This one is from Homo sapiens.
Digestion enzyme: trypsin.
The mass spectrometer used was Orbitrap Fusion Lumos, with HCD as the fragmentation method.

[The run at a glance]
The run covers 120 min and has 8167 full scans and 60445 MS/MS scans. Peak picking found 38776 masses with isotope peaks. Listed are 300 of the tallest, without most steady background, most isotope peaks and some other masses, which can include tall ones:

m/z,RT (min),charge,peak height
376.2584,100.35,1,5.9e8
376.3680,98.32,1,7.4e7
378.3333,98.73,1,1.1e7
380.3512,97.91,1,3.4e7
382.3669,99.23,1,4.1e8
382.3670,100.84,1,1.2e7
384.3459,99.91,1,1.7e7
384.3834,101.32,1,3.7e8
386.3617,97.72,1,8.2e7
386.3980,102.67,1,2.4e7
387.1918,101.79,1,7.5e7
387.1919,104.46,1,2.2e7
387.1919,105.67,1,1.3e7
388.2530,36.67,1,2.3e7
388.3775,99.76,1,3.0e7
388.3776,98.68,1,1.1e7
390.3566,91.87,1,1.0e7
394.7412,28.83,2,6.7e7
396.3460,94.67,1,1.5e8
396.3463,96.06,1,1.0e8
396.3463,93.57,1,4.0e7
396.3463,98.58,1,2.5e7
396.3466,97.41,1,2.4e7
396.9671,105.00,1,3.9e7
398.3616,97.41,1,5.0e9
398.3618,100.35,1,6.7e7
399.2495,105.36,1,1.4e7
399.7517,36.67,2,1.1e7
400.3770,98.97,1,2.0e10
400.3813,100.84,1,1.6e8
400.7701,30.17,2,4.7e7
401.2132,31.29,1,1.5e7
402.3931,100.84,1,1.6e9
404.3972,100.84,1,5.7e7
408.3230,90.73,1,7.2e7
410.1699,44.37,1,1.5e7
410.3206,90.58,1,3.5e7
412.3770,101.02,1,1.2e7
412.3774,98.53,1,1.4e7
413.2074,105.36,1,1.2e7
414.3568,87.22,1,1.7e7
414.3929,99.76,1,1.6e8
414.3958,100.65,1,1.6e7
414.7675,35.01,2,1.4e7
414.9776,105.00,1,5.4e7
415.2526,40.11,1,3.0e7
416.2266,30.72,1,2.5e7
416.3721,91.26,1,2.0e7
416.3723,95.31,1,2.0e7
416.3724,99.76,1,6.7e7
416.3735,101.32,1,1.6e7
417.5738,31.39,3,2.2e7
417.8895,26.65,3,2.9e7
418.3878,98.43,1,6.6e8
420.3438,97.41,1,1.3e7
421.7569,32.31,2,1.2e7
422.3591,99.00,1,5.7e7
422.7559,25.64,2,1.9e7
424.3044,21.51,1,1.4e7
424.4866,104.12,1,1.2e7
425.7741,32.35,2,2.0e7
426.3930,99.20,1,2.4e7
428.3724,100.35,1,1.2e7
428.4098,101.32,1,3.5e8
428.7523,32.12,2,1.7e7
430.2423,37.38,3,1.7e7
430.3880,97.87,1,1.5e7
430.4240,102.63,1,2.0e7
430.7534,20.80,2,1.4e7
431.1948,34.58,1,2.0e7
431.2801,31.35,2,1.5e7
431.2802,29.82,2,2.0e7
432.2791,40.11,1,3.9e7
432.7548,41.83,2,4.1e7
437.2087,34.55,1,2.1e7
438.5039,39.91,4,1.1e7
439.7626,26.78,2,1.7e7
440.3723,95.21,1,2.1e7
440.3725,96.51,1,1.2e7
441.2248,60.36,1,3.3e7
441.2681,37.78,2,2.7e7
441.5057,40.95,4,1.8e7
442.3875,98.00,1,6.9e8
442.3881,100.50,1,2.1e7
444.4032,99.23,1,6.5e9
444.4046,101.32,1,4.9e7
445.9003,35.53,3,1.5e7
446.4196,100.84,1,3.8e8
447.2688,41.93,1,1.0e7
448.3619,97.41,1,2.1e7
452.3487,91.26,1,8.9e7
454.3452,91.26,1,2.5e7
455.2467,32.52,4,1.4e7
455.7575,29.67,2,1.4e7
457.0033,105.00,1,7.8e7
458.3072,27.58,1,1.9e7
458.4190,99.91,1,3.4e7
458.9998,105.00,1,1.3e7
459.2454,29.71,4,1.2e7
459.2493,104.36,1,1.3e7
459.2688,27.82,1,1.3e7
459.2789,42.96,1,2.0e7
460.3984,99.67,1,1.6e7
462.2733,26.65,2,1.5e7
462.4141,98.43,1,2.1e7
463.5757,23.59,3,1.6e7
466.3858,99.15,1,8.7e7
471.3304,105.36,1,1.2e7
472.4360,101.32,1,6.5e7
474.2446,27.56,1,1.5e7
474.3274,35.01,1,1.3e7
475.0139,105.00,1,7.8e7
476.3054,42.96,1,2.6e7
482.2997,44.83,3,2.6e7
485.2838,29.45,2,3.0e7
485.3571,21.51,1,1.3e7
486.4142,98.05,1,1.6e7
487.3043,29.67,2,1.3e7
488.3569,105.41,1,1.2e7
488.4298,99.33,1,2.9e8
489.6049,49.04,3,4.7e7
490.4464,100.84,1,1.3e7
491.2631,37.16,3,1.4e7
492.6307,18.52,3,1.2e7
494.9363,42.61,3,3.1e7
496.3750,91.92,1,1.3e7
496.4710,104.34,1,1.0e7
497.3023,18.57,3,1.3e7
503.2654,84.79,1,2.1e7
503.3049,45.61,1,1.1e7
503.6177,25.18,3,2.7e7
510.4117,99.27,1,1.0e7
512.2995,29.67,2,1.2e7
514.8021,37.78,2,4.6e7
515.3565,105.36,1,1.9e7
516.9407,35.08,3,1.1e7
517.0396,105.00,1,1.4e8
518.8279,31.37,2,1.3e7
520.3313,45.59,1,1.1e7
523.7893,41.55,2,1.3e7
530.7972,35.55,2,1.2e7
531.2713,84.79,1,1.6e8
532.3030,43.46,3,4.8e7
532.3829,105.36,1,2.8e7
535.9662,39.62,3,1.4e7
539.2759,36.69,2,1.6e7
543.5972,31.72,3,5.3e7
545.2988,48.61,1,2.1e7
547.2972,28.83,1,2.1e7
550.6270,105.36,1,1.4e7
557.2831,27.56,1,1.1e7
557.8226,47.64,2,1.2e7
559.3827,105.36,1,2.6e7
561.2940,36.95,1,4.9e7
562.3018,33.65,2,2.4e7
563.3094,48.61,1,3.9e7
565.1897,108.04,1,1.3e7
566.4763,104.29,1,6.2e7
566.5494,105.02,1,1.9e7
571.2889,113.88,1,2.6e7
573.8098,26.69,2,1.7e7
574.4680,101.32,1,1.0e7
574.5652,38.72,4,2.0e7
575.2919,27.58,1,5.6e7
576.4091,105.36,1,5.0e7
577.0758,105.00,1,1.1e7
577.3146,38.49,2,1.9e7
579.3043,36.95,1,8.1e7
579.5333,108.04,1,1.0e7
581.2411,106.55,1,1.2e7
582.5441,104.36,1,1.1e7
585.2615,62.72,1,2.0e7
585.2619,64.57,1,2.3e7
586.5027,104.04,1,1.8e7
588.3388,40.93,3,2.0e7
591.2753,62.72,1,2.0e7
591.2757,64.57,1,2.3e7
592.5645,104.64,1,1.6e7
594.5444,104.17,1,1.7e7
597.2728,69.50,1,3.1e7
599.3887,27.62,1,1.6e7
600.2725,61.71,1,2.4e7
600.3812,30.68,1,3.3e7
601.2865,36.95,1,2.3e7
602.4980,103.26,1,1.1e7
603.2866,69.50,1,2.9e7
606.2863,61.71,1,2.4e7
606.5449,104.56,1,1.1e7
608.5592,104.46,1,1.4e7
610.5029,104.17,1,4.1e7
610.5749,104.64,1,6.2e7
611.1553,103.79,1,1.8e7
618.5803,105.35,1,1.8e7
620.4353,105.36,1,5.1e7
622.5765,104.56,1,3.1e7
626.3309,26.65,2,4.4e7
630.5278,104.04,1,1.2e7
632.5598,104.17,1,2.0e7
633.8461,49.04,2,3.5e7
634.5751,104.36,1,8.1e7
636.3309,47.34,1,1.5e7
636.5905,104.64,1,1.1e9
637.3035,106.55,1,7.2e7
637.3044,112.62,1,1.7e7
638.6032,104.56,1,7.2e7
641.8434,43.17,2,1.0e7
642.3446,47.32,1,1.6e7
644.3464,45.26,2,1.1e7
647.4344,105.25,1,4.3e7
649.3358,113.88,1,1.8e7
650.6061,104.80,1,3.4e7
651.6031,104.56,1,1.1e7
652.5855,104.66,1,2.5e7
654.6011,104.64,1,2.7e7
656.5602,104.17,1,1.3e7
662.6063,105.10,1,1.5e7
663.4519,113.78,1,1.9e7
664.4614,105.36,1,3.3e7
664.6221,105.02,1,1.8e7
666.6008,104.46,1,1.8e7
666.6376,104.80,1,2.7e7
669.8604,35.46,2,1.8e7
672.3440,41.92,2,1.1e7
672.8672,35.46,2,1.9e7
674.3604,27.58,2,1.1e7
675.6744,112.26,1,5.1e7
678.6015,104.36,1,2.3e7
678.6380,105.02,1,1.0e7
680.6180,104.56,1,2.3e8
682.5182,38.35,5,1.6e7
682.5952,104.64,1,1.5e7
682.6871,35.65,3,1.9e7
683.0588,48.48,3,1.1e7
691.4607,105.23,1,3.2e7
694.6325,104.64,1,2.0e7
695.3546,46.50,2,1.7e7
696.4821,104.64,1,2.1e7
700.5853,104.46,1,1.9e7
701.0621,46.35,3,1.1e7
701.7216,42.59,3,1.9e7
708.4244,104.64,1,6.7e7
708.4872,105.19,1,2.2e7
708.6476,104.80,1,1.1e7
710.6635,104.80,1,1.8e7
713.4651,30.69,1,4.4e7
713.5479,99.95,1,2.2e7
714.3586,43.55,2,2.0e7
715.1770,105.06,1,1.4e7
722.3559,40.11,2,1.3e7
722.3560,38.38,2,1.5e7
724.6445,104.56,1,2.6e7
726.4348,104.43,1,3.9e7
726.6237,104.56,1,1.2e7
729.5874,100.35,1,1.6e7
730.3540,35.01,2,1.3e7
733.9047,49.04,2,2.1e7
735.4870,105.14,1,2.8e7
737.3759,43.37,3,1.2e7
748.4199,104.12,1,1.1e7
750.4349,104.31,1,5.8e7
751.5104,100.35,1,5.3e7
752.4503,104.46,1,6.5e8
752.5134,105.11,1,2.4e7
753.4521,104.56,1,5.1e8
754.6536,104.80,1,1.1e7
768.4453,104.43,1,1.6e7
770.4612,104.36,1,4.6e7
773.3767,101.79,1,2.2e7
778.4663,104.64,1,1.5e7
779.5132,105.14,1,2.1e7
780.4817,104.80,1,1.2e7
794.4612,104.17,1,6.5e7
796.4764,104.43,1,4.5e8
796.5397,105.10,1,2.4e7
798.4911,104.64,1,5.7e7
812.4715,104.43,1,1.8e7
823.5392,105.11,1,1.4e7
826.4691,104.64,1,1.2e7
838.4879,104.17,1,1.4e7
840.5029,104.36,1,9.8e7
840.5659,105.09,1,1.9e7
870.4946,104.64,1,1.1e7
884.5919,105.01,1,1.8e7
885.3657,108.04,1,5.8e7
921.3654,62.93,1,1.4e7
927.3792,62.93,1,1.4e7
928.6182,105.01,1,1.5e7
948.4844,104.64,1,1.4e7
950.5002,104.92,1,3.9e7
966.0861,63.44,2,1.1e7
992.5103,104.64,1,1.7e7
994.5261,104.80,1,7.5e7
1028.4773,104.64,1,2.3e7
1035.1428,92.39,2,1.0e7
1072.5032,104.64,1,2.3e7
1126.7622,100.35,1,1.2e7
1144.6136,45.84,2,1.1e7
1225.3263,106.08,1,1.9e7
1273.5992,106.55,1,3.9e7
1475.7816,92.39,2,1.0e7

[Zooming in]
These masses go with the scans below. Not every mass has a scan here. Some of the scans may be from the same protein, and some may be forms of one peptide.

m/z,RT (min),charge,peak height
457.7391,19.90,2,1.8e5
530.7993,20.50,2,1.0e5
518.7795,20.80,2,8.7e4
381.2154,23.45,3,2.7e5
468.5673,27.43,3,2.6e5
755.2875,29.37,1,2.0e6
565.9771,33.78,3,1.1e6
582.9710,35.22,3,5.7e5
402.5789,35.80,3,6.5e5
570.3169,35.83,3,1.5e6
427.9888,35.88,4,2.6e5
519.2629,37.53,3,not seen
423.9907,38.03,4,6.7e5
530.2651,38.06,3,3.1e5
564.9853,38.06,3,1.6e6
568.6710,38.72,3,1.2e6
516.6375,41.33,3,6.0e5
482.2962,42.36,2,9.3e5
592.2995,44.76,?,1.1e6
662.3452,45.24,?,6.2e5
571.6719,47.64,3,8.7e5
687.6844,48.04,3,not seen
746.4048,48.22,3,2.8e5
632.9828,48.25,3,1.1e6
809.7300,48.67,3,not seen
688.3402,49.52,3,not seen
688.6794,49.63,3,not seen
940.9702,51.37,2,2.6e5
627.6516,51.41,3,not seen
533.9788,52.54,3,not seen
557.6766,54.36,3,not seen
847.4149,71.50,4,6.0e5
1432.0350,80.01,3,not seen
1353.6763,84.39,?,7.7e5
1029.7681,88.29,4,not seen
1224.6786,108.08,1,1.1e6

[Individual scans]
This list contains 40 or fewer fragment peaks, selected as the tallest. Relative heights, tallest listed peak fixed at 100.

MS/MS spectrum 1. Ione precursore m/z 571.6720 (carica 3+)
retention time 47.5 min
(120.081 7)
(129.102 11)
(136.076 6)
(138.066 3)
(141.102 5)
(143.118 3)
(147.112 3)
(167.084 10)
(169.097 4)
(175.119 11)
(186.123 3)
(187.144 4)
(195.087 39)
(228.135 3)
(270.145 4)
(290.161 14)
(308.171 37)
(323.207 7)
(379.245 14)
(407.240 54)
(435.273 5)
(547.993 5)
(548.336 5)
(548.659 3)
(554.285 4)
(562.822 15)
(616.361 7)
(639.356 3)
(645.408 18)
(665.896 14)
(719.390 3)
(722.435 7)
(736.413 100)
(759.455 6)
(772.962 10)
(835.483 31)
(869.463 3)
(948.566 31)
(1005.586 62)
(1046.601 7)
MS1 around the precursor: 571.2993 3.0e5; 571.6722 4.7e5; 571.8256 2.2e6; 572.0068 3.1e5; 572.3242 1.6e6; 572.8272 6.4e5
Sequence: APTIVGKSSLNPILFR
Reliability: very high, 99%
Assignments: F immonium (120.081), a2 (141.102), b2 (169.097), y1 (175.119), b3 (270.145), y5++ (323.207), y3 (435.273), y15+++ (547.993), y11++ (616.361), y5 (645.408), y12++ (665.896), y13++ (722.435), y6 (759.455), y14++ (772.962), y9 (1046.601)
Likely also present: HGLVPFAFVR, charge 2, m/z 571.83; its peaks: b2 (195.087), b3 (308.171), b4 (407.240), y6 (736.413), y7 (835.483), b8 (869.463), y8 (948.566), y9 (1005.586)

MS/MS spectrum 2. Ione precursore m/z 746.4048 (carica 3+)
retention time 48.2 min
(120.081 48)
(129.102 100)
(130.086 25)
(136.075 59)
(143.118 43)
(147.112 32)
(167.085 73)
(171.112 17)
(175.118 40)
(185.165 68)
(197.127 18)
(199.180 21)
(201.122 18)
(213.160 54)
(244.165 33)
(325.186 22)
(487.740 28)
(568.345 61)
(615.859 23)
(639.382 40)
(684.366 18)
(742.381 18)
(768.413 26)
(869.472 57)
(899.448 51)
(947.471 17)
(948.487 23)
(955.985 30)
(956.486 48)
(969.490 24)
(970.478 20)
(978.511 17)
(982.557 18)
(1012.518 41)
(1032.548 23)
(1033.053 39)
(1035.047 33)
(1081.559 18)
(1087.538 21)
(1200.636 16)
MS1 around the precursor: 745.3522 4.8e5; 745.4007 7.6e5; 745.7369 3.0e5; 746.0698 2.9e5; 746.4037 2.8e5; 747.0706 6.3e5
Sequence: VIILGDSGVGKTSLMNQYVNK via the M+1 peak
Reliability: low, 60%
Assignments: y1-H2O (129.102), y1-NH3 (130.086), Y immonium (136.075), y1 (147.112), a2 (185.165), b2 (213.160), y17++ (899.448), y18-NH3++ (947.471), y18++ (955.985), y18++ 13C (956.486), y19++ (1012.518)

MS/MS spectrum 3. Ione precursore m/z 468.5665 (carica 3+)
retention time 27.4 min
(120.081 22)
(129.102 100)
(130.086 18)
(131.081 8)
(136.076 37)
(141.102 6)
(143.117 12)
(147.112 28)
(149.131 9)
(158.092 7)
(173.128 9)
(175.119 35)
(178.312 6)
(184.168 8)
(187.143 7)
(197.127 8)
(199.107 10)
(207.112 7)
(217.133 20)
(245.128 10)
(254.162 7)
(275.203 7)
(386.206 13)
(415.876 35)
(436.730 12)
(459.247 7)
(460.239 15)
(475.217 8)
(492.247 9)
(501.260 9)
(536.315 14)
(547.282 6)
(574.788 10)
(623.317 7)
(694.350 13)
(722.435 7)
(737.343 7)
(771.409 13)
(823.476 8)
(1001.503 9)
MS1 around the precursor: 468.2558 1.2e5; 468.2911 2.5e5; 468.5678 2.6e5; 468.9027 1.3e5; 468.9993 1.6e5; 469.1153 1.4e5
Sequence: GTPFETPDQGKAR
Reliability: very high, 99%
Assignments: F immonium (120.081), a2 (131.081), y1-NH3 (158.092), y1 (175.119), y7++ (386.206), y11+++ (415.876), y8++ (436.730), int TPFE (475.217), y9-H2O++ (492.247), y9++ (501.260), y10++ (574.788), y11++ (623.317), y7 (771.409), y9 (1001.503)

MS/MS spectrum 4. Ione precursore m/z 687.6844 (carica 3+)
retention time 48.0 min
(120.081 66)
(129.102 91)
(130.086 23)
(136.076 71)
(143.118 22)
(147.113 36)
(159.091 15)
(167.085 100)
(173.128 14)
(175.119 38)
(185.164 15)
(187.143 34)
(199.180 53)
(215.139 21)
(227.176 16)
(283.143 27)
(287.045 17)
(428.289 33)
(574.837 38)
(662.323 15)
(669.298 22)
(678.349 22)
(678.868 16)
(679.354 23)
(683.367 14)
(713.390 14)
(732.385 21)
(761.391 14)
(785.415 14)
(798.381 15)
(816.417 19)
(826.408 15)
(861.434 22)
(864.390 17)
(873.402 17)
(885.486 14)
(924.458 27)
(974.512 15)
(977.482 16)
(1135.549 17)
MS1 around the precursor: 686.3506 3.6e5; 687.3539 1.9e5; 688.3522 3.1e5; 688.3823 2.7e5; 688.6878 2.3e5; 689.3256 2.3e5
Sequence: TLPKMSGGWELELNGTEAK
Reliability: high, 90%
Assignments: y1-H2O (129.102), y1-NH3 (130.086), y1 (147.113), W immonium (159.091), a2 (187.143), b2 (215.139), y7 (732.385), y8 (861.434), y9 (974.512)

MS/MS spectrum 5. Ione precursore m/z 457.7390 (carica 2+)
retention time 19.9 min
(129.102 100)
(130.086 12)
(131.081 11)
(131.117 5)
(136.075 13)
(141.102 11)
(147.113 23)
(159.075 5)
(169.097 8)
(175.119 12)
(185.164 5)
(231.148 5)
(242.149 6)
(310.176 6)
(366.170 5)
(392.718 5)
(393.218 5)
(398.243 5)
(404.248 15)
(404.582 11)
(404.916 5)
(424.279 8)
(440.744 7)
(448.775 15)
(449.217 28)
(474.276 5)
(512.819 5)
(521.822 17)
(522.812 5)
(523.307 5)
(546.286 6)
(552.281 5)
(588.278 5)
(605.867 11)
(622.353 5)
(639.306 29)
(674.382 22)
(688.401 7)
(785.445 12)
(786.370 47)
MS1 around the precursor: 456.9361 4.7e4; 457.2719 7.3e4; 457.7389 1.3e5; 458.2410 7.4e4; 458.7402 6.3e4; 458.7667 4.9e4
Sequence: KFSNQYK
Reliability: high, 90%
Assignments: y1-H2O (129.102), y1-NH3 (130.086), Y immonium (136.075), y1 (147.113), y2 (310.176), y4 (552.281), b5-NH3 (588.278), y5 (639.306), y6 (786.370)

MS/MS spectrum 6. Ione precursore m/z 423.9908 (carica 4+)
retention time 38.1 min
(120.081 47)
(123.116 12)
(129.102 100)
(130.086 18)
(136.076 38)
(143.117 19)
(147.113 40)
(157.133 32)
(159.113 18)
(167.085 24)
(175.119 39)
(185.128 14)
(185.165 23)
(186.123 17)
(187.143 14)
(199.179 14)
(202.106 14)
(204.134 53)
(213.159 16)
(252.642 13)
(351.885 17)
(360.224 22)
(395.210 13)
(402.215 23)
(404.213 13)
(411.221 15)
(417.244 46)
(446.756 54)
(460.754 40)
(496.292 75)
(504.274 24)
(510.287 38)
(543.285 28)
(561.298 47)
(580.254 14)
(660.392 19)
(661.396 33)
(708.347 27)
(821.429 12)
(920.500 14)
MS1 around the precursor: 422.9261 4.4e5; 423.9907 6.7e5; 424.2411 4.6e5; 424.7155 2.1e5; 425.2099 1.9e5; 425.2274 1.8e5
Sequence: MREYKLVVLGSGGVGK
Reliability: very high, 99%
Assignments: y1-H2O (129.102), y1-NH3 (130.086), Y immonium (136.076), y1 (147.113), int LV-CO (185.165), y2-H2O (186.123), y2 (204.134), int LV (213.159), y6++ (252.642), y4 (360.224), b6-H2O++ (402.215), b6++ (411.221), y5 (417.244), b7++ (460.754), y6 (504.274), b8++ (510.287), y7-H2O (543.285), y7 (561.298), b4 (580.254), b5 (708.347), b6 (821.429), b7 (920.500)

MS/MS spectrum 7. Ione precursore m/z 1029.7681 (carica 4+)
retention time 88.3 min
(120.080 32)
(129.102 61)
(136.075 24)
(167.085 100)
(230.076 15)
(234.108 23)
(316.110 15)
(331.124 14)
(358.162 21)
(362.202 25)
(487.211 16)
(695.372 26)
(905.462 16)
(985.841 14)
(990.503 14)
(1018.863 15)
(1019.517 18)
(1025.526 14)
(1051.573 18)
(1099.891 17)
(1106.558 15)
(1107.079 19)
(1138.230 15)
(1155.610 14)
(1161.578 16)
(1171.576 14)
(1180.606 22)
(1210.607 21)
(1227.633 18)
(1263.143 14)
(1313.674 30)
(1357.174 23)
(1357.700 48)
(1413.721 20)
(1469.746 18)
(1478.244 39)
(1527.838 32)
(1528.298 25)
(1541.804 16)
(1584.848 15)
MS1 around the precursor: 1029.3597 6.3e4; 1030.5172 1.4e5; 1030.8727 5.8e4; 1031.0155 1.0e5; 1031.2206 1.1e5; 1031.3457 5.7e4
Sequence: GVDNTFADELVELSTALEHQEYITFLEDLKSFVKSQ
Reliability: high, 90%
Assignments: F immonium (120.080), a2 (129.102), Y immonium (136.075), int DN (230.076), y2 (234.108), int ADE (316.110), int DNT (331.124), int DEL (358.162), y3 (362.202), b5 (487.211), y6 (695.372), y25+++ (985.841), y26+++ (1018.863), prec-NH3++++ (1025.526), y9 (1051.573), y18++ (1106.558), y30+++ (1161.578), y10 (1180.606), y31+++ (1210.607), y20++ (1227.633), y21++ (1263.143), y22++ (1313.674), y23++ (1357.174), y24++ (1413.721), y25-NH3++ (1469.746), y25++ (1478.244), y13 (1541.804)

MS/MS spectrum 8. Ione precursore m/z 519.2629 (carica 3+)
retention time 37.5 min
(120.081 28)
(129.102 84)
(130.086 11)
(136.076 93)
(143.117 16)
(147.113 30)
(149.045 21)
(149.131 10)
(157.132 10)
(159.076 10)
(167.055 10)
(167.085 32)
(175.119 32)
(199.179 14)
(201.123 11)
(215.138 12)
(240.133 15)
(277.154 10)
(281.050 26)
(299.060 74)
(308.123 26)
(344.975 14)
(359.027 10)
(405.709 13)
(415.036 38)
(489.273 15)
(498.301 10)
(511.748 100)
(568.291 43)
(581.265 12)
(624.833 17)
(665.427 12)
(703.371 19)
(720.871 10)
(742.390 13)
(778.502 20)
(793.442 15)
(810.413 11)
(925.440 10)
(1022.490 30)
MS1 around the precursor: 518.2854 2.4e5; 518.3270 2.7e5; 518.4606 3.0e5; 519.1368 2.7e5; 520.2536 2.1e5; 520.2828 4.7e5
Sequence: SGYLLPDTKAYGDR
Reliability: very high, 99%
Assignments: Y immonium (136.076), y1 (175.119), b3 (308.123), y7++ (405.709), y9++ (511.748), y10++ (568.291), y5 (581.265), y11++ (624.833), y7 (810.413), y8 (925.440), y9 (1022.490)

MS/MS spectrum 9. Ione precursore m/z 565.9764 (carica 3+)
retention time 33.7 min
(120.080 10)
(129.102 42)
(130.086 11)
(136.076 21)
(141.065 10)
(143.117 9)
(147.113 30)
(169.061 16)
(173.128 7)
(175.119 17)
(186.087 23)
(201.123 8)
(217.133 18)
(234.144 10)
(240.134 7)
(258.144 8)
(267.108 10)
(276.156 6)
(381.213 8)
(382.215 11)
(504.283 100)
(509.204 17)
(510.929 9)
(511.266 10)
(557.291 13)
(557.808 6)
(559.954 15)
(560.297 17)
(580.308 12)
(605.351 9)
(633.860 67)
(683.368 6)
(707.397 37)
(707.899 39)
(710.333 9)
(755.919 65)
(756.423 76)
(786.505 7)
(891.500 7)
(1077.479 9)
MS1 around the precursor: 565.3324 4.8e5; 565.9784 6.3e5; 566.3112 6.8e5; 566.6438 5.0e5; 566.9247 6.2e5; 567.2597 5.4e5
Sequence: ANPFGGASHAKGIVLEK
Reliability: high, 90%
Assignments: F immonium (120.080), y1-H2O (129.102), y1-NH3 (130.086), y1 (147.113), b2-NH3 (169.061), b2 (186.087), y2-H2O (258.144), y2 (276.156), y15+++ (504.283), prec-NH3+++ (560.297), y12++ (605.351), y13++ (633.860), y14++ (707.397), y14++ 13C (707.899), y15++ (755.919), y15++ 13C (756.423), y7 (786.505)

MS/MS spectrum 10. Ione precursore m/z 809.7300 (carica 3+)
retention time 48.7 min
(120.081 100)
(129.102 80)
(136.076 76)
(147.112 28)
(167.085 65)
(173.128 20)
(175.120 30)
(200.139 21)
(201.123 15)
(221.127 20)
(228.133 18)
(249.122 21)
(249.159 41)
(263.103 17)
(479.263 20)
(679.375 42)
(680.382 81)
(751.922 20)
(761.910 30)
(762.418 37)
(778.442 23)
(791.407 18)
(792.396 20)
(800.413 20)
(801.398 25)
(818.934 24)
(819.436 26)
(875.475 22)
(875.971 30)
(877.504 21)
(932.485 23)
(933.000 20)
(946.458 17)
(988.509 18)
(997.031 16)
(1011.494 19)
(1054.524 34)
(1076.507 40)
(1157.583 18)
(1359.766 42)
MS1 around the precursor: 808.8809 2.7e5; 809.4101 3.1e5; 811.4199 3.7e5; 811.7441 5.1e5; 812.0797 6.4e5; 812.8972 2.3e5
Sequence: GDFDENLNYPEQKVVTVGQFK
Reliability: very high, 99%
Assignments: F immonium (120.081), y1-H2O (129.102), Y immonium (136.076), y1 (147.112), int VT-CO (173.128), int NL-CO (200.139), int VT (201.123), int NL (228.133), int DF (263.103), y4 (479.263), y6 (679.375), y12++ (680.382), y13++ (761.910), y7 (778.442), y14++ (818.934), y14++ 13C (819.436), y15++ (875.475), y15++ 13C (875.971), y8 (877.504), y16++ (932.485), y17-NH3++ (988.509), y17++ (997.031), y18++ (1054.524), y12 (1359.766)

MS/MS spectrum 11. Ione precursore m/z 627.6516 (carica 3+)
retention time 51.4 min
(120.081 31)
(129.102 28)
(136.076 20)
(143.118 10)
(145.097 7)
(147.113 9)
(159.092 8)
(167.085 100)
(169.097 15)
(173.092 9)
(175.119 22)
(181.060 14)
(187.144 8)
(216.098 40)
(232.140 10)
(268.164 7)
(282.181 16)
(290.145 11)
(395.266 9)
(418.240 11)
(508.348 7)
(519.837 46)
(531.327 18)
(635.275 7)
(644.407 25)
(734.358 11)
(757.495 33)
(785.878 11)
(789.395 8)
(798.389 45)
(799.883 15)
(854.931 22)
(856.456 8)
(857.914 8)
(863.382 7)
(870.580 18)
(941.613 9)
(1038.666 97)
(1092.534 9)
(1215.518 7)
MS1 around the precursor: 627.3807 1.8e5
Sequence: ATIGADFLTKEVMVDDR
Reliability: very high, 99%
Assignments: F immonium (120.081), a2 (145.097), b2 (173.092), y1 (175.119), b3-H2O (268.164), y2 (290.145), y5 (635.275), y14++ (798.389), y15++ (854.931), y9 (1092.534)
Likely also present: SQPAILLLTAAR, charge 2, m/z 627.38; its peaks: b2 (216.098), y4 (418.240), y5 (531.327), y6 (644.407), y7 (757.495), y8 (870.580), y9 (941.613), y10 (1038.666)

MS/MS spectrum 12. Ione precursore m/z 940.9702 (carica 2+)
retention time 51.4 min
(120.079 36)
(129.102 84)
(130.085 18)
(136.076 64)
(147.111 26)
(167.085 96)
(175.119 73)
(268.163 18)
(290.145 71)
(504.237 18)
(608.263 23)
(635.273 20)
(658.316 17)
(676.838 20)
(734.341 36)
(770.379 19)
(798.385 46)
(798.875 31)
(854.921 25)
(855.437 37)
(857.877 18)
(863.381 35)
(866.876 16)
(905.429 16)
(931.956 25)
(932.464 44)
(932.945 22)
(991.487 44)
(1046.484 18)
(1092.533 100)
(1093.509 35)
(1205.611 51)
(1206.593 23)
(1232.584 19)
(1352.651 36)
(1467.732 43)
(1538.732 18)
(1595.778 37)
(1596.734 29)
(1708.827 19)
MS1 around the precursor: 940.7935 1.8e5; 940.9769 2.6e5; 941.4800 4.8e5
The same neutral mass as scan 11, in a different charge state and at about the same time. The peaks in common include scan 11's y1, y2, y5, y9, y14++ and y15++.
Sequence: ATIGADFLTKEVMVDDR
Reliability: very high, 99%
Assignments: F immonium (120.079), y1 (175.119), b3-H2O (268.163), y2 (290.145), y4 (504.237), y5 (635.273), b7-H2O (658.316), y11++ (676.838), y6 (734.341), y14++ (798.385), y15++ (854.921), y7 (863.381), prec-H2O++ (931.956), prec-NH3++ (932.464), y8 (991.487), y9 (1092.533), y10 (1205.611), y11 (1352.651), y12 (1467.732), y13 (1538.732), y14 (1595.778), y15 (1708.827)

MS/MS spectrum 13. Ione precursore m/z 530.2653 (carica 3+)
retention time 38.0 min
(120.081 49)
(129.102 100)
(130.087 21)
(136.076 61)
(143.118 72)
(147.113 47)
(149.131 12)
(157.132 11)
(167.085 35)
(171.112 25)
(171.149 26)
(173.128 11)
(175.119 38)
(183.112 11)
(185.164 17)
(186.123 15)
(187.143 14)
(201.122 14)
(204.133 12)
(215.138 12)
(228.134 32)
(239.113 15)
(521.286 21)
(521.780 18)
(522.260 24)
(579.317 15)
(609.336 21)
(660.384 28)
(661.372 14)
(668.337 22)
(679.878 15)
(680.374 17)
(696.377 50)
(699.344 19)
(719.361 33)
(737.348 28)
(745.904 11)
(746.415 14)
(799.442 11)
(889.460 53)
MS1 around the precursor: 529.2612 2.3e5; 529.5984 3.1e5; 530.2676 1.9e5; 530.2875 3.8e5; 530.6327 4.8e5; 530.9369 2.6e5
Sequence: QSGAVLYNSFGIM(ox)GK via the M+1 peak
Reliability: low, 50%
Lower-ranked matches: LSGQDVERGTFSHR - very low, 5%
More than one peptide fits the precursor and some of the fragments.
Assignments (best match): F immonium (120.081), y1-H2O (129.102), y1-NH3 (130.087), Y immonium (136.076), y1 (147.113), y2-H2O (186.123), y2 (204.133), int GAV (228.134), y5 (521.286), y6 (668.337), b7 (719.361), y7-H2O (737.348)

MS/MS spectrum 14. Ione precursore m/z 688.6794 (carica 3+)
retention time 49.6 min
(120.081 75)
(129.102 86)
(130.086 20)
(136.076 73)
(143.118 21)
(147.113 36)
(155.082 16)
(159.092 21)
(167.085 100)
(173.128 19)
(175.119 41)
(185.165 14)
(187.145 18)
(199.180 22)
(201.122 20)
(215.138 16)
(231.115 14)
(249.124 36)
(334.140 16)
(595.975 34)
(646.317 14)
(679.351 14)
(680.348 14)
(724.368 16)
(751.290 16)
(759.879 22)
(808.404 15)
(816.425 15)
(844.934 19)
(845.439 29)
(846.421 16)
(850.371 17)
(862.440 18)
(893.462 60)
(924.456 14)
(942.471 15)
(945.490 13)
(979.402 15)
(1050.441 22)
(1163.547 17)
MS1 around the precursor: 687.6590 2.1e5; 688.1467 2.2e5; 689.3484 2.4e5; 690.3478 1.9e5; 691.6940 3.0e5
Sequence: EFPGLAGVKIAEVDC(cam)TAER via the M+2 peak
Reliability: very high, 99%
Assignments: F immonium (120.081), y1 (175.119), a2 (249.124), y17+++ (595.975), y11++ (646.317), y13++ (724.368), y6 (751.290), y14++ (759.879), y15++ (816.425), y16++ (844.934), y16++ 13C (845.439), y7 (850.371), y17++ (893.462), y8 (979.402), y9 (1050.441), y10 (1163.547)

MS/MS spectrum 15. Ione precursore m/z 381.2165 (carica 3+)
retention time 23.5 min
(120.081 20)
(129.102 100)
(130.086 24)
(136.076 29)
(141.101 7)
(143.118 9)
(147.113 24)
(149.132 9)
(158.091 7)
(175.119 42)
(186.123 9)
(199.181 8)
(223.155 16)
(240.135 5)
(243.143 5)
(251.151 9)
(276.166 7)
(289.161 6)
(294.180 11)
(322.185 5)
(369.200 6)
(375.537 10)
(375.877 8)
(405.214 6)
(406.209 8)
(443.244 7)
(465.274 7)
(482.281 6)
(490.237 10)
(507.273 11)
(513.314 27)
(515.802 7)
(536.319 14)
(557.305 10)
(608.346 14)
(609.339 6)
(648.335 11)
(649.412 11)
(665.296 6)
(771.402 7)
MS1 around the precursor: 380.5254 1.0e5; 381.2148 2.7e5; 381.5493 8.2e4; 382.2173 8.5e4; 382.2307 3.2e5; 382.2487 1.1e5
Sequence: KGGKYSVQFK
Reliability: very high, 99%
Assignments: F immonium (120.081), y1-H2O (129.102), y1-NH3 (130.086), Y immonium (136.076), y1 (147.113), b2 (186.123), b3 (243.143), y2 (294.180), prec-NH3+++ (375.537), y3-NH3 (405.214), int GGKY (406.209), y9++ (507.273), y6 (771.402)

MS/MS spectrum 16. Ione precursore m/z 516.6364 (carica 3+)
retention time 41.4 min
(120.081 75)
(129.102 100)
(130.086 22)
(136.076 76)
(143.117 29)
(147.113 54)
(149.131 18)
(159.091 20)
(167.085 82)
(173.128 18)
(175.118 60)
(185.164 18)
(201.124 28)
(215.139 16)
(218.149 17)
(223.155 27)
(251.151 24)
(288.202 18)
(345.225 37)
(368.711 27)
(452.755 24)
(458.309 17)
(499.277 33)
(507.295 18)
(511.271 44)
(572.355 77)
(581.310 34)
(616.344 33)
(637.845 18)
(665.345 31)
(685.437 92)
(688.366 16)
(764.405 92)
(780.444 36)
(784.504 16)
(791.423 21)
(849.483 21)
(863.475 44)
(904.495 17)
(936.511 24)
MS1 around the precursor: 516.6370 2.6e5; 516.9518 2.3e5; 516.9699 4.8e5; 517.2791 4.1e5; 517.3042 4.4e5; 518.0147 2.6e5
Sequence: VVQHSNVVINLIGR
Reliability: very high, 99%
Assignments: y1 (175.118), y3 (345.225), y4 (458.309), y5 (572.355), y6 (685.437), b7 (764.405), y7 (784.504), b8 (863.475)

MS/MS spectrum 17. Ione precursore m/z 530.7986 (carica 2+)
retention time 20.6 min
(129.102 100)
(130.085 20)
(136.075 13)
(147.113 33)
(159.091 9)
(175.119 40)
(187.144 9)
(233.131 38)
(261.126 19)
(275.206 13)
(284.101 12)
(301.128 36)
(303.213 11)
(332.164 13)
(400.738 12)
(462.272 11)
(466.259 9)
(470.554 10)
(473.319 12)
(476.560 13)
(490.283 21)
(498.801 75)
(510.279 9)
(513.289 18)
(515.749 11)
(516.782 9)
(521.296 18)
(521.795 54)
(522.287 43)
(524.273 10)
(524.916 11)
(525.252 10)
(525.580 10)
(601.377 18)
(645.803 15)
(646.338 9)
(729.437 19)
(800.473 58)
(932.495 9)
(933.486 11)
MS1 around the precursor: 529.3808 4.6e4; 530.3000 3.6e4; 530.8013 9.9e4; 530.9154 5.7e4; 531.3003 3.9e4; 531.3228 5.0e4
Sequence: M(ox)LAQQAVKR
Reliability: very high, 99%
Assignments: y1 (175.119), a2 (233.131), b2 (261.126), y2 (303.213), b3 (332.164), y7++ (400.738), y4 (473.319), prec-CH4SO++ (498.801), prec-H2O++ (521.795), prec-NH3++ (522.287), y5 (601.377), y6 (729.437), y7 (800.473)

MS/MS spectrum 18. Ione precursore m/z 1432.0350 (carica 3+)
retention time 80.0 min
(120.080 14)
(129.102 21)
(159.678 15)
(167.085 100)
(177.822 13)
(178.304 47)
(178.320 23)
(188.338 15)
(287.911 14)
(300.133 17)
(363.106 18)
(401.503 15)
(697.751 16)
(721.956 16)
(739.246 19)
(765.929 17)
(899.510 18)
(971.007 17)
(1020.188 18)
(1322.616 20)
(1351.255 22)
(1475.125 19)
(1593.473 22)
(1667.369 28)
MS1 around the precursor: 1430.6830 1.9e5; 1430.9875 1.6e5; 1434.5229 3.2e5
Sequence: unassigned

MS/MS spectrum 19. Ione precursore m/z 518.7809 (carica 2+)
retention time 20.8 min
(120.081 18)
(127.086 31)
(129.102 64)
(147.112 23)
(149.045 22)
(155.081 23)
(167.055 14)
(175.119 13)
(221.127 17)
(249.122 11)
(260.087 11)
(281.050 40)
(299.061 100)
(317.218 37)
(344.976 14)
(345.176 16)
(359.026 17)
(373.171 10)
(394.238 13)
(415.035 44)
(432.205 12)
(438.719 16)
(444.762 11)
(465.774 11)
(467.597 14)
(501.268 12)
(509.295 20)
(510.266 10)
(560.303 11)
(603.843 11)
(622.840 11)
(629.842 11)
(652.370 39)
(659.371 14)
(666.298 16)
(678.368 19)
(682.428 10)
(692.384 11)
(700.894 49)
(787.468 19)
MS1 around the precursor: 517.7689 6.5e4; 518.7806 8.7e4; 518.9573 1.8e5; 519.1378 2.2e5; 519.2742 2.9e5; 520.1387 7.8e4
Sequence: no reliable match

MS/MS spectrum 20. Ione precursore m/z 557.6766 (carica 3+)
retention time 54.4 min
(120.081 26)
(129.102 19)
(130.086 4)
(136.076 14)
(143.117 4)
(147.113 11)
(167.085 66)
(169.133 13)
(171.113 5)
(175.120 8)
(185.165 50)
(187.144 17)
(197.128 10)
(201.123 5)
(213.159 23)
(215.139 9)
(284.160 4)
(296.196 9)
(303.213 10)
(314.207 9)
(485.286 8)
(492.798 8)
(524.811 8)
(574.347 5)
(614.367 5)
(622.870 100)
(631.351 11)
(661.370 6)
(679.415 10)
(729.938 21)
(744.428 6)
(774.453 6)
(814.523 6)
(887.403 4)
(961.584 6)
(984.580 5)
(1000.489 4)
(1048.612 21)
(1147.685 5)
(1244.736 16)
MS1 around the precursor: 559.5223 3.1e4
Sequence: LVTLPVSFAQLKNLK
Reliability: very high, 99%
Assignments: F immonium (120.081), y1-H2O (129.102), y1-NH3 (130.086), y1 (147.113), int PV-CO (169.133), a2 (185.165), int TL-CO (187.144), int PV (197.128), int VT (201.123), b2 (213.159), int TL (215.139), int PVS (284.160), b3-H2O (296.196), b3 (314.207), y9++ (524.811), y10++ (574.347), y11++ (622.870), y12++ (679.415), y13++ (729.938), y7 (814.523), y8 (961.584), y9 (1048.612), y10 (1147.685), y11 (1244.736)

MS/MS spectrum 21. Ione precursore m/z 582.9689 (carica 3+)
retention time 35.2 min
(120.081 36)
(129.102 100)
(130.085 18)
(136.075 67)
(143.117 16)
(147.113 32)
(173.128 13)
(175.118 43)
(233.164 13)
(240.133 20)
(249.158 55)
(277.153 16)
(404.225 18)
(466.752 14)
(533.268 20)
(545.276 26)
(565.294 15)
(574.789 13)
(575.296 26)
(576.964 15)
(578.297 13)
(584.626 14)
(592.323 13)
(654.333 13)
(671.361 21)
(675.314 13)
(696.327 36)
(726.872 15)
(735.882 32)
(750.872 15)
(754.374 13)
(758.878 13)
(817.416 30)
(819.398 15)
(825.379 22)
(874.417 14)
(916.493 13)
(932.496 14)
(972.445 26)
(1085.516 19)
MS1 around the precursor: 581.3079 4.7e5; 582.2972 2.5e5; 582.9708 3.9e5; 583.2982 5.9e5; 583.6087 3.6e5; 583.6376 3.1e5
Sequence: LYEKKIFEYETQR
Reliability: very high, 99%
Assignments: F immonium (120.081), Y immonium (136.075), y1 (175.118), a2 (249.158), b2 (277.153), y3 (404.225), y4 (533.268), y12+++ (545.276), prec-H2O+++ (576.964), y10++ (671.361), y5 (696.327), y11-H2O++ (726.872), y11++ (735.882), y12++ (817.416), y6 (825.379), y7 (972.445), y8 (1085.516)

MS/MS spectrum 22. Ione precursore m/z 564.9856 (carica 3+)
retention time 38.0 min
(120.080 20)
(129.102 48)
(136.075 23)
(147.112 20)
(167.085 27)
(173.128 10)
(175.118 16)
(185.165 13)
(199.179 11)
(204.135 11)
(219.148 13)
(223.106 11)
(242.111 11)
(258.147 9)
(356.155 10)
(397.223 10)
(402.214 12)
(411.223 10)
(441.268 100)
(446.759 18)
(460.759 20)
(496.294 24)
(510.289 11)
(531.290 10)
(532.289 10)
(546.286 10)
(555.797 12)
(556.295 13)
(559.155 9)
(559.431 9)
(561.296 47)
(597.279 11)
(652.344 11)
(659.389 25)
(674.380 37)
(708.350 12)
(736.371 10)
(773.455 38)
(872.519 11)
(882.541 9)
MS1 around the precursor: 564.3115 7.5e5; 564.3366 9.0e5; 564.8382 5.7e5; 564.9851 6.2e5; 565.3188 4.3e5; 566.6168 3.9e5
Same neutral mass as scan 6, at another charge and at about the same time. Shared peaks include that scan's b5, b6++, b7++, b8++, y1, y2 and y7.
Sequence: MREYKLVVLGSGGVGK
Reliability: high, 90%
Assignments: y1-H2O (129.102), Y immonium (136.075), y1 (147.112), y2 (204.135), b6-H2O++ (402.214), b6++ (411.223), b7++ (460.759), b8++ (510.289), y7 (561.296), y8 (674.380), b5 (708.350), y9 (773.455), y10 (872.519)

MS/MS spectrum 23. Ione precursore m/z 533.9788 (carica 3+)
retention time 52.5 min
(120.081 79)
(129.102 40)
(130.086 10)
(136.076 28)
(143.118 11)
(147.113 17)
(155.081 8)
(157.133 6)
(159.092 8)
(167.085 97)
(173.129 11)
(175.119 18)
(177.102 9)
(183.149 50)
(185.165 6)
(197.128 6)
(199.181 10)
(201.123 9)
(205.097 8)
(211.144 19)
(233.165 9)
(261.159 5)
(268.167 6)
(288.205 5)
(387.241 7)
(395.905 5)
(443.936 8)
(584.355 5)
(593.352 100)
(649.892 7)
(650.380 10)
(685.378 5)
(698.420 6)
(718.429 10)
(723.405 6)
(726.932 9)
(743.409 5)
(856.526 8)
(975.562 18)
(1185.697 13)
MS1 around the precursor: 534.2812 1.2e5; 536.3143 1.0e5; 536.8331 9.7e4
Sequence: FGPIPLGSLGWKTVK
Reliability: very high, 99%
Assignments: F immonium (120.081), y1-H2O (129.102), y1-NH3 (130.086), y1 (147.113), int GP (155.081), W immonium (159.092), int SL-CO (173.129), a2 (177.102), int PI-CO (183.149), int SL (201.123), b2 (205.097), int PI (211.144), int GPI (268.167), y11++ (593.352), y12++ (649.892), y13++ (698.420), y6 (718.429), y14++ (726.932), y9 (975.562), y11 (1185.697)

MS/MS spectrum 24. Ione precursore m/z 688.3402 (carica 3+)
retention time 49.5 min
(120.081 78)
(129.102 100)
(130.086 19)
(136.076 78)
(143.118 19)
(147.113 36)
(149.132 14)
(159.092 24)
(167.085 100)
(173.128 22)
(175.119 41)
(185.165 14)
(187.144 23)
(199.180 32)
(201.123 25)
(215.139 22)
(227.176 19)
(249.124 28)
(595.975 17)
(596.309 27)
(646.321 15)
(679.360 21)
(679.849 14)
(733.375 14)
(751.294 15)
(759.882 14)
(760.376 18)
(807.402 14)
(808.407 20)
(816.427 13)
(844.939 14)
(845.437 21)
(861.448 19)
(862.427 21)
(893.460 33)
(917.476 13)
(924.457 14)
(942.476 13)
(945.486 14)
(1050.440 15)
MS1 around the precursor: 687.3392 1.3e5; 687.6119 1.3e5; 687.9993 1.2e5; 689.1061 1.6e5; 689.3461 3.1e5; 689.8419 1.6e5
Sequence: EFPGLAGVKIAEVDC(cam)TAER via the M+1 peak
Reliability: high, 90%
Assignments: F immonium (120.081), y1 (175.119), a2 (249.124), y17+++ (595.975), y17+++ 13C (596.309), y11++ (646.321), y6 (751.294), y14++ (759.882), y15++ (816.427), y16++ (844.939), y16++ 13C (845.437), y17++ (893.460), y9 (1050.440)

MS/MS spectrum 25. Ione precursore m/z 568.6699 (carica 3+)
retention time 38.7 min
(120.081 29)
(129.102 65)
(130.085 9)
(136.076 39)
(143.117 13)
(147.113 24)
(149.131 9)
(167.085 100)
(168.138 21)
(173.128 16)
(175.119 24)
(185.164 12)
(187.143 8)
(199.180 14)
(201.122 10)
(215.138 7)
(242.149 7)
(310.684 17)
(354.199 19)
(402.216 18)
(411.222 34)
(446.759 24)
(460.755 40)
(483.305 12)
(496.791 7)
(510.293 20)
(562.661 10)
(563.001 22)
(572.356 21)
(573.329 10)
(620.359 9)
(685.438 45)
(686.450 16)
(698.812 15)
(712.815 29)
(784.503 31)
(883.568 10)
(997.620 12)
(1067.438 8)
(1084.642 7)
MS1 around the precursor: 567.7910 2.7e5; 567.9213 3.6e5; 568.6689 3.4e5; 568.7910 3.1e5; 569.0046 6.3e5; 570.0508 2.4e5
Relative to scan 16, this peptide measures about 156.10 Da heavier. Recurring here: that scan's y1, y5, y6 and y7.
Sequence: RVVQHSNVVINLIGR
Reliability: very high, 99%
Assignments: b2-NH3++ (120.081), y1 (175.119), b5++ (310.684), b6++ (354.199), b7-H2O++ (402.216), b7++ (411.222), b8++ (460.755), b4 (483.305), b9++ (510.293), prec-H2O+++ (562.661), prec-NH3+++ (563.001), y5 (572.356), b5 (620.359), y6 (685.438), y7 (784.503), y8 (883.568), y9 (997.620), y10 (1084.642)

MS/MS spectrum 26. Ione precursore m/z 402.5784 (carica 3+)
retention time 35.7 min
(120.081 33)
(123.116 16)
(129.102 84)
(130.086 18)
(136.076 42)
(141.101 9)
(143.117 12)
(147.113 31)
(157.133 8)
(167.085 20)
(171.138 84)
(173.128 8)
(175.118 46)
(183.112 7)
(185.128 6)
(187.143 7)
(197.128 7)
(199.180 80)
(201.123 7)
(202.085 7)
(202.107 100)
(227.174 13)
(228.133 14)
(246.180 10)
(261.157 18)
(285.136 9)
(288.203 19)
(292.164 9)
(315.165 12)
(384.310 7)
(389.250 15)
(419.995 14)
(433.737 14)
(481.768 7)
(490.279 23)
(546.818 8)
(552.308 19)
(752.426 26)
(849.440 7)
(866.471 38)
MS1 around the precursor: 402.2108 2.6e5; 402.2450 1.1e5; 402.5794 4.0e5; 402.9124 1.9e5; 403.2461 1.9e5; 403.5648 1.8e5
Sequence: LIINSLYKNK
Reliability: very high, 99%
Assignments: y1-H2O (129.102), y1-NH3 (130.086), Y immonium (136.076), y1 (147.113), a2 (199.180), b2 (227.174), y2 (261.157), int INS (315.165), y3 (389.250), y7++ (433.737), y8-NH3++ (481.768), y8++ (490.279), y9++ (546.818), y4 (552.308), y6 (752.426), y7-NH3 (849.440), y7 (866.471)

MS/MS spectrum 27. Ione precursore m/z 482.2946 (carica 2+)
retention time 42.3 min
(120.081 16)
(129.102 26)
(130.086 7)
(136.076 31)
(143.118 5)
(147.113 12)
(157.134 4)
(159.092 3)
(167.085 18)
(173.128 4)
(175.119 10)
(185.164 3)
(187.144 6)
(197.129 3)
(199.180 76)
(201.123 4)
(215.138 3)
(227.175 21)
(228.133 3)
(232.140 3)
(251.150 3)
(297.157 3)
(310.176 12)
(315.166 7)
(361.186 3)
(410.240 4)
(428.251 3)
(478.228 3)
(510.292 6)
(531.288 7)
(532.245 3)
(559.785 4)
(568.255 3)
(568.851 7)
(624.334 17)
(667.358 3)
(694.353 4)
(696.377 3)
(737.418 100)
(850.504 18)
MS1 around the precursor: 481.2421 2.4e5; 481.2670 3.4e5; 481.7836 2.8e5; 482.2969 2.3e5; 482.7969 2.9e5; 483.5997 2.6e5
Compared with scan 26, the neutral mass is about 242.14 Da lighter. Shared peaks include scan 26's b2 and y1. Moved by the same mass: scan 26's y4 to 310.176 (y2 here), y6 to 510.292 (y4 here), y7 to 624.334 (y5 here).
Sequence: LIINSLYK
Reliability: very high, 99%
Assignments: y1-H2O (129.102), y1-NH3 (130.086), Y immonium (136.076), y1 (147.113), int SL-CO (173.128), a2 (199.180), int SL (201.123), b2 (227.175), int IN (228.133), int INS-H2O (297.157), y2 (310.176), int INS (315.166), int IINS (428.251), int NSLY (478.228), y4 (510.292), y5 (624.334), y6 (737.418), y7 (850.504)

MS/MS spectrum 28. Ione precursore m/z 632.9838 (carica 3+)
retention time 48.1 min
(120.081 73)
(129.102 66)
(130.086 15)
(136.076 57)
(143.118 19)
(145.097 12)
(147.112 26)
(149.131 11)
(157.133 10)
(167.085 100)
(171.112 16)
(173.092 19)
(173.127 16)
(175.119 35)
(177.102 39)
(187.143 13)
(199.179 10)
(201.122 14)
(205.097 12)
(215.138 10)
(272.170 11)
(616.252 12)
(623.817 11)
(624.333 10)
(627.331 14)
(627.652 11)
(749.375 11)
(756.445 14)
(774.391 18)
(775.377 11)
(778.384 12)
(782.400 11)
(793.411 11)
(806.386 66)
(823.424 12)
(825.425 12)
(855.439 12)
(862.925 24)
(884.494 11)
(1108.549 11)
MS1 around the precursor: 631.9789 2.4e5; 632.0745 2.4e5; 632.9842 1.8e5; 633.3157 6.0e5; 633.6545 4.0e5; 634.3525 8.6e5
Against scan 11, this peptide measures about 16.00 Da heavier. The peaks in common include that scan's b2 and y1. Shifted by that mass, divided by the ion's charge: scan 11's y14++ to 806.386, y15++ to 862.925.
Sequence: ATIGADFLTKEVM(ox)VDDR
Reliability: high, 90%
Assignments: F immonium (120.081), a2 (145.097), b2 (173.092), y1 (175.119), y14-CH4SO++ (774.391), y14++ (806.386), y15++ (862.925)

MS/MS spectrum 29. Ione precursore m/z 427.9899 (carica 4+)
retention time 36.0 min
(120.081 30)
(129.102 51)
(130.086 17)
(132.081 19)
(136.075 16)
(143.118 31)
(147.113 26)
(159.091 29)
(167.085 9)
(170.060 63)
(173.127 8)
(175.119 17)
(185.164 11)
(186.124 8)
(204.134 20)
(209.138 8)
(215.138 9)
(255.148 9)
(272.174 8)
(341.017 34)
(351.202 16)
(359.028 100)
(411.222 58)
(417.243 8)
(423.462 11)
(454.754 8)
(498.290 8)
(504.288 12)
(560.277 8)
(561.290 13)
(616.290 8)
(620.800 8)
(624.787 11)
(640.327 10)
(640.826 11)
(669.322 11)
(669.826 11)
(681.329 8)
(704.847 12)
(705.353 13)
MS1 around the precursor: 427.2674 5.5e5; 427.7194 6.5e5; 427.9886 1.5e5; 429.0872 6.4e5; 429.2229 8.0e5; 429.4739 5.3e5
Against scan 22, this peptide measures about 16.00 Da heavier. Recurring here: scan 22's y1, y2 and y7.
Sequence: M(ox)REYKLVVLGSGGVGK
Reliability: high, 90%
Assignments: y1-H2O (129.102), y1-NH3 (130.086), Y immonium (136.075), y1 (147.113), y2-H2O (186.124), y2 (204.134), y5 (417.243), y7 (561.290)

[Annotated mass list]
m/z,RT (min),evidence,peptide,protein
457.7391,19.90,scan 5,KFSNQYK,RAB7A
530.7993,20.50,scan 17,M(ox)LAQQAVKR,RPN2
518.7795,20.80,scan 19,no label,-
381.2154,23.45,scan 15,KGGKYSVQFK,DDOST
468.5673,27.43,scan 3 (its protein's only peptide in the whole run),GTPFETPDQGKAR,ORMDL1 (or a close relative) (rests on one peptide)
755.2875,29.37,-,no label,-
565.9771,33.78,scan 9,ANPFGGASHAKGIVLEK,RPS23
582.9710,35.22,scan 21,LYEKKIFEYETQR,EMD
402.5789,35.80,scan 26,LIINSLYKNK,HSP90B1
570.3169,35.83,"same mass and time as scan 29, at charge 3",M(ox)REYKLVVLGSGGVGK,RAP1A (or a close relative)
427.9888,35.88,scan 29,M(ox)REYKLVVLGSGGVGK,RAP1A (or a close relative)
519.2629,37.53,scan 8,SGYLLPDTKAYGDR,HSP90B1
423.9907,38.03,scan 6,MREYKLVVLGSGGVGK,RAP1A (or a close relative)
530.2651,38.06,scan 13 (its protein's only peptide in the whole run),QSGAVLYNSFGIM(ox)GK via the M+1 peak (uncertain),"BLTP1, if the peptide is right (rests on one peptide)"
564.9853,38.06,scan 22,MREYKLVVLGSGGVGK,RAP1A (or a close relative)
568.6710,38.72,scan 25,RVVQHSNVVINLIGR,NDUFA9
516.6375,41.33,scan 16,VVQHSNVVINLIGR,NDUFA9
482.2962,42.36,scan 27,LIINSLYK,HSP90B1
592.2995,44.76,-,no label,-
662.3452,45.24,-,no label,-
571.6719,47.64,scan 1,APTIVGKSSLNPILFR,DDOST
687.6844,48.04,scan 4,TLPKMSGGWELELNGTEAK,C1QBP
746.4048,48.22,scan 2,VIILGDSGVGKTSLMNQYVNK via the M+1 peak (uncertain),"RAB7A, if the peptide is right"
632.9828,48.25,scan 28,ATIGADFLTKEVM(ox)VDDR,RAB7A
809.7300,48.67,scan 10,GDFDENLNYPEQKVVTVGQFK,VPS29
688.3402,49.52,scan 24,EFPGLAGVKIAEVDC(cam)TAER via the M+1 peak,TXNDC5
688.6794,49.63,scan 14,EFPGLAGVKIAEVDC(cam)TAER via the M+2 peak,TXNDC5
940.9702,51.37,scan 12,ATIGADFLTKEVMVDDR,RAB7A
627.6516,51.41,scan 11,ATIGADFLTKEVMVDDR,RAB7A
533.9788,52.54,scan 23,FGPIPLGSLGWKTVK,NDUFA9
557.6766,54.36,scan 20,LVTLPVSFAQLKNLK,LRRC59
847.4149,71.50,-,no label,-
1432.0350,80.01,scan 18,no label,-
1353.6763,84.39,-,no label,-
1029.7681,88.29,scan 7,GVDNTFADELVELSTALEHQEYITFLEDLKSFVKSQ,C1QBP
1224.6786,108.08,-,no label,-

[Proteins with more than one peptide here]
- Scans 1 and 15: 2 peptides of Dolichyl-diphosphooligosaccharide--protein glycosyltransferase 48 kDa subunit (DDOST, P39656). These scans cover residues 183-198 and 371-380 of its 456 residues.
- Scans 4 and 7: 2 peptides of Complement component 1 Q subcomponent-binding protein, mitochondrial (C1QBP, Q07021). These scans cover residues 101-119 and 247-282 of its 282 residues.
- Scans 5, 11, 12 and 28: 2 peptides of Ras-related protein Rab-7a (RAB7A, P51149). These scans cover residues 32-55 of its 207 residues. Scan 2 may belong here too.
- Scans 8, 26 and 27: 3 peptides of Endoplasmin (HSP90B1, P14625). These scans cover residues 88-97 and 725-738 of its 803 residues.
- Scans 16, 23 and 25: 3 peptides of NADH dehydrogenase [ubiquinone] 1 alpha subcomplex subunit 9, mitochondrial (NDUFA9, Q16795). These scans cover residues 118-132 and 223-237 of its 377 residues.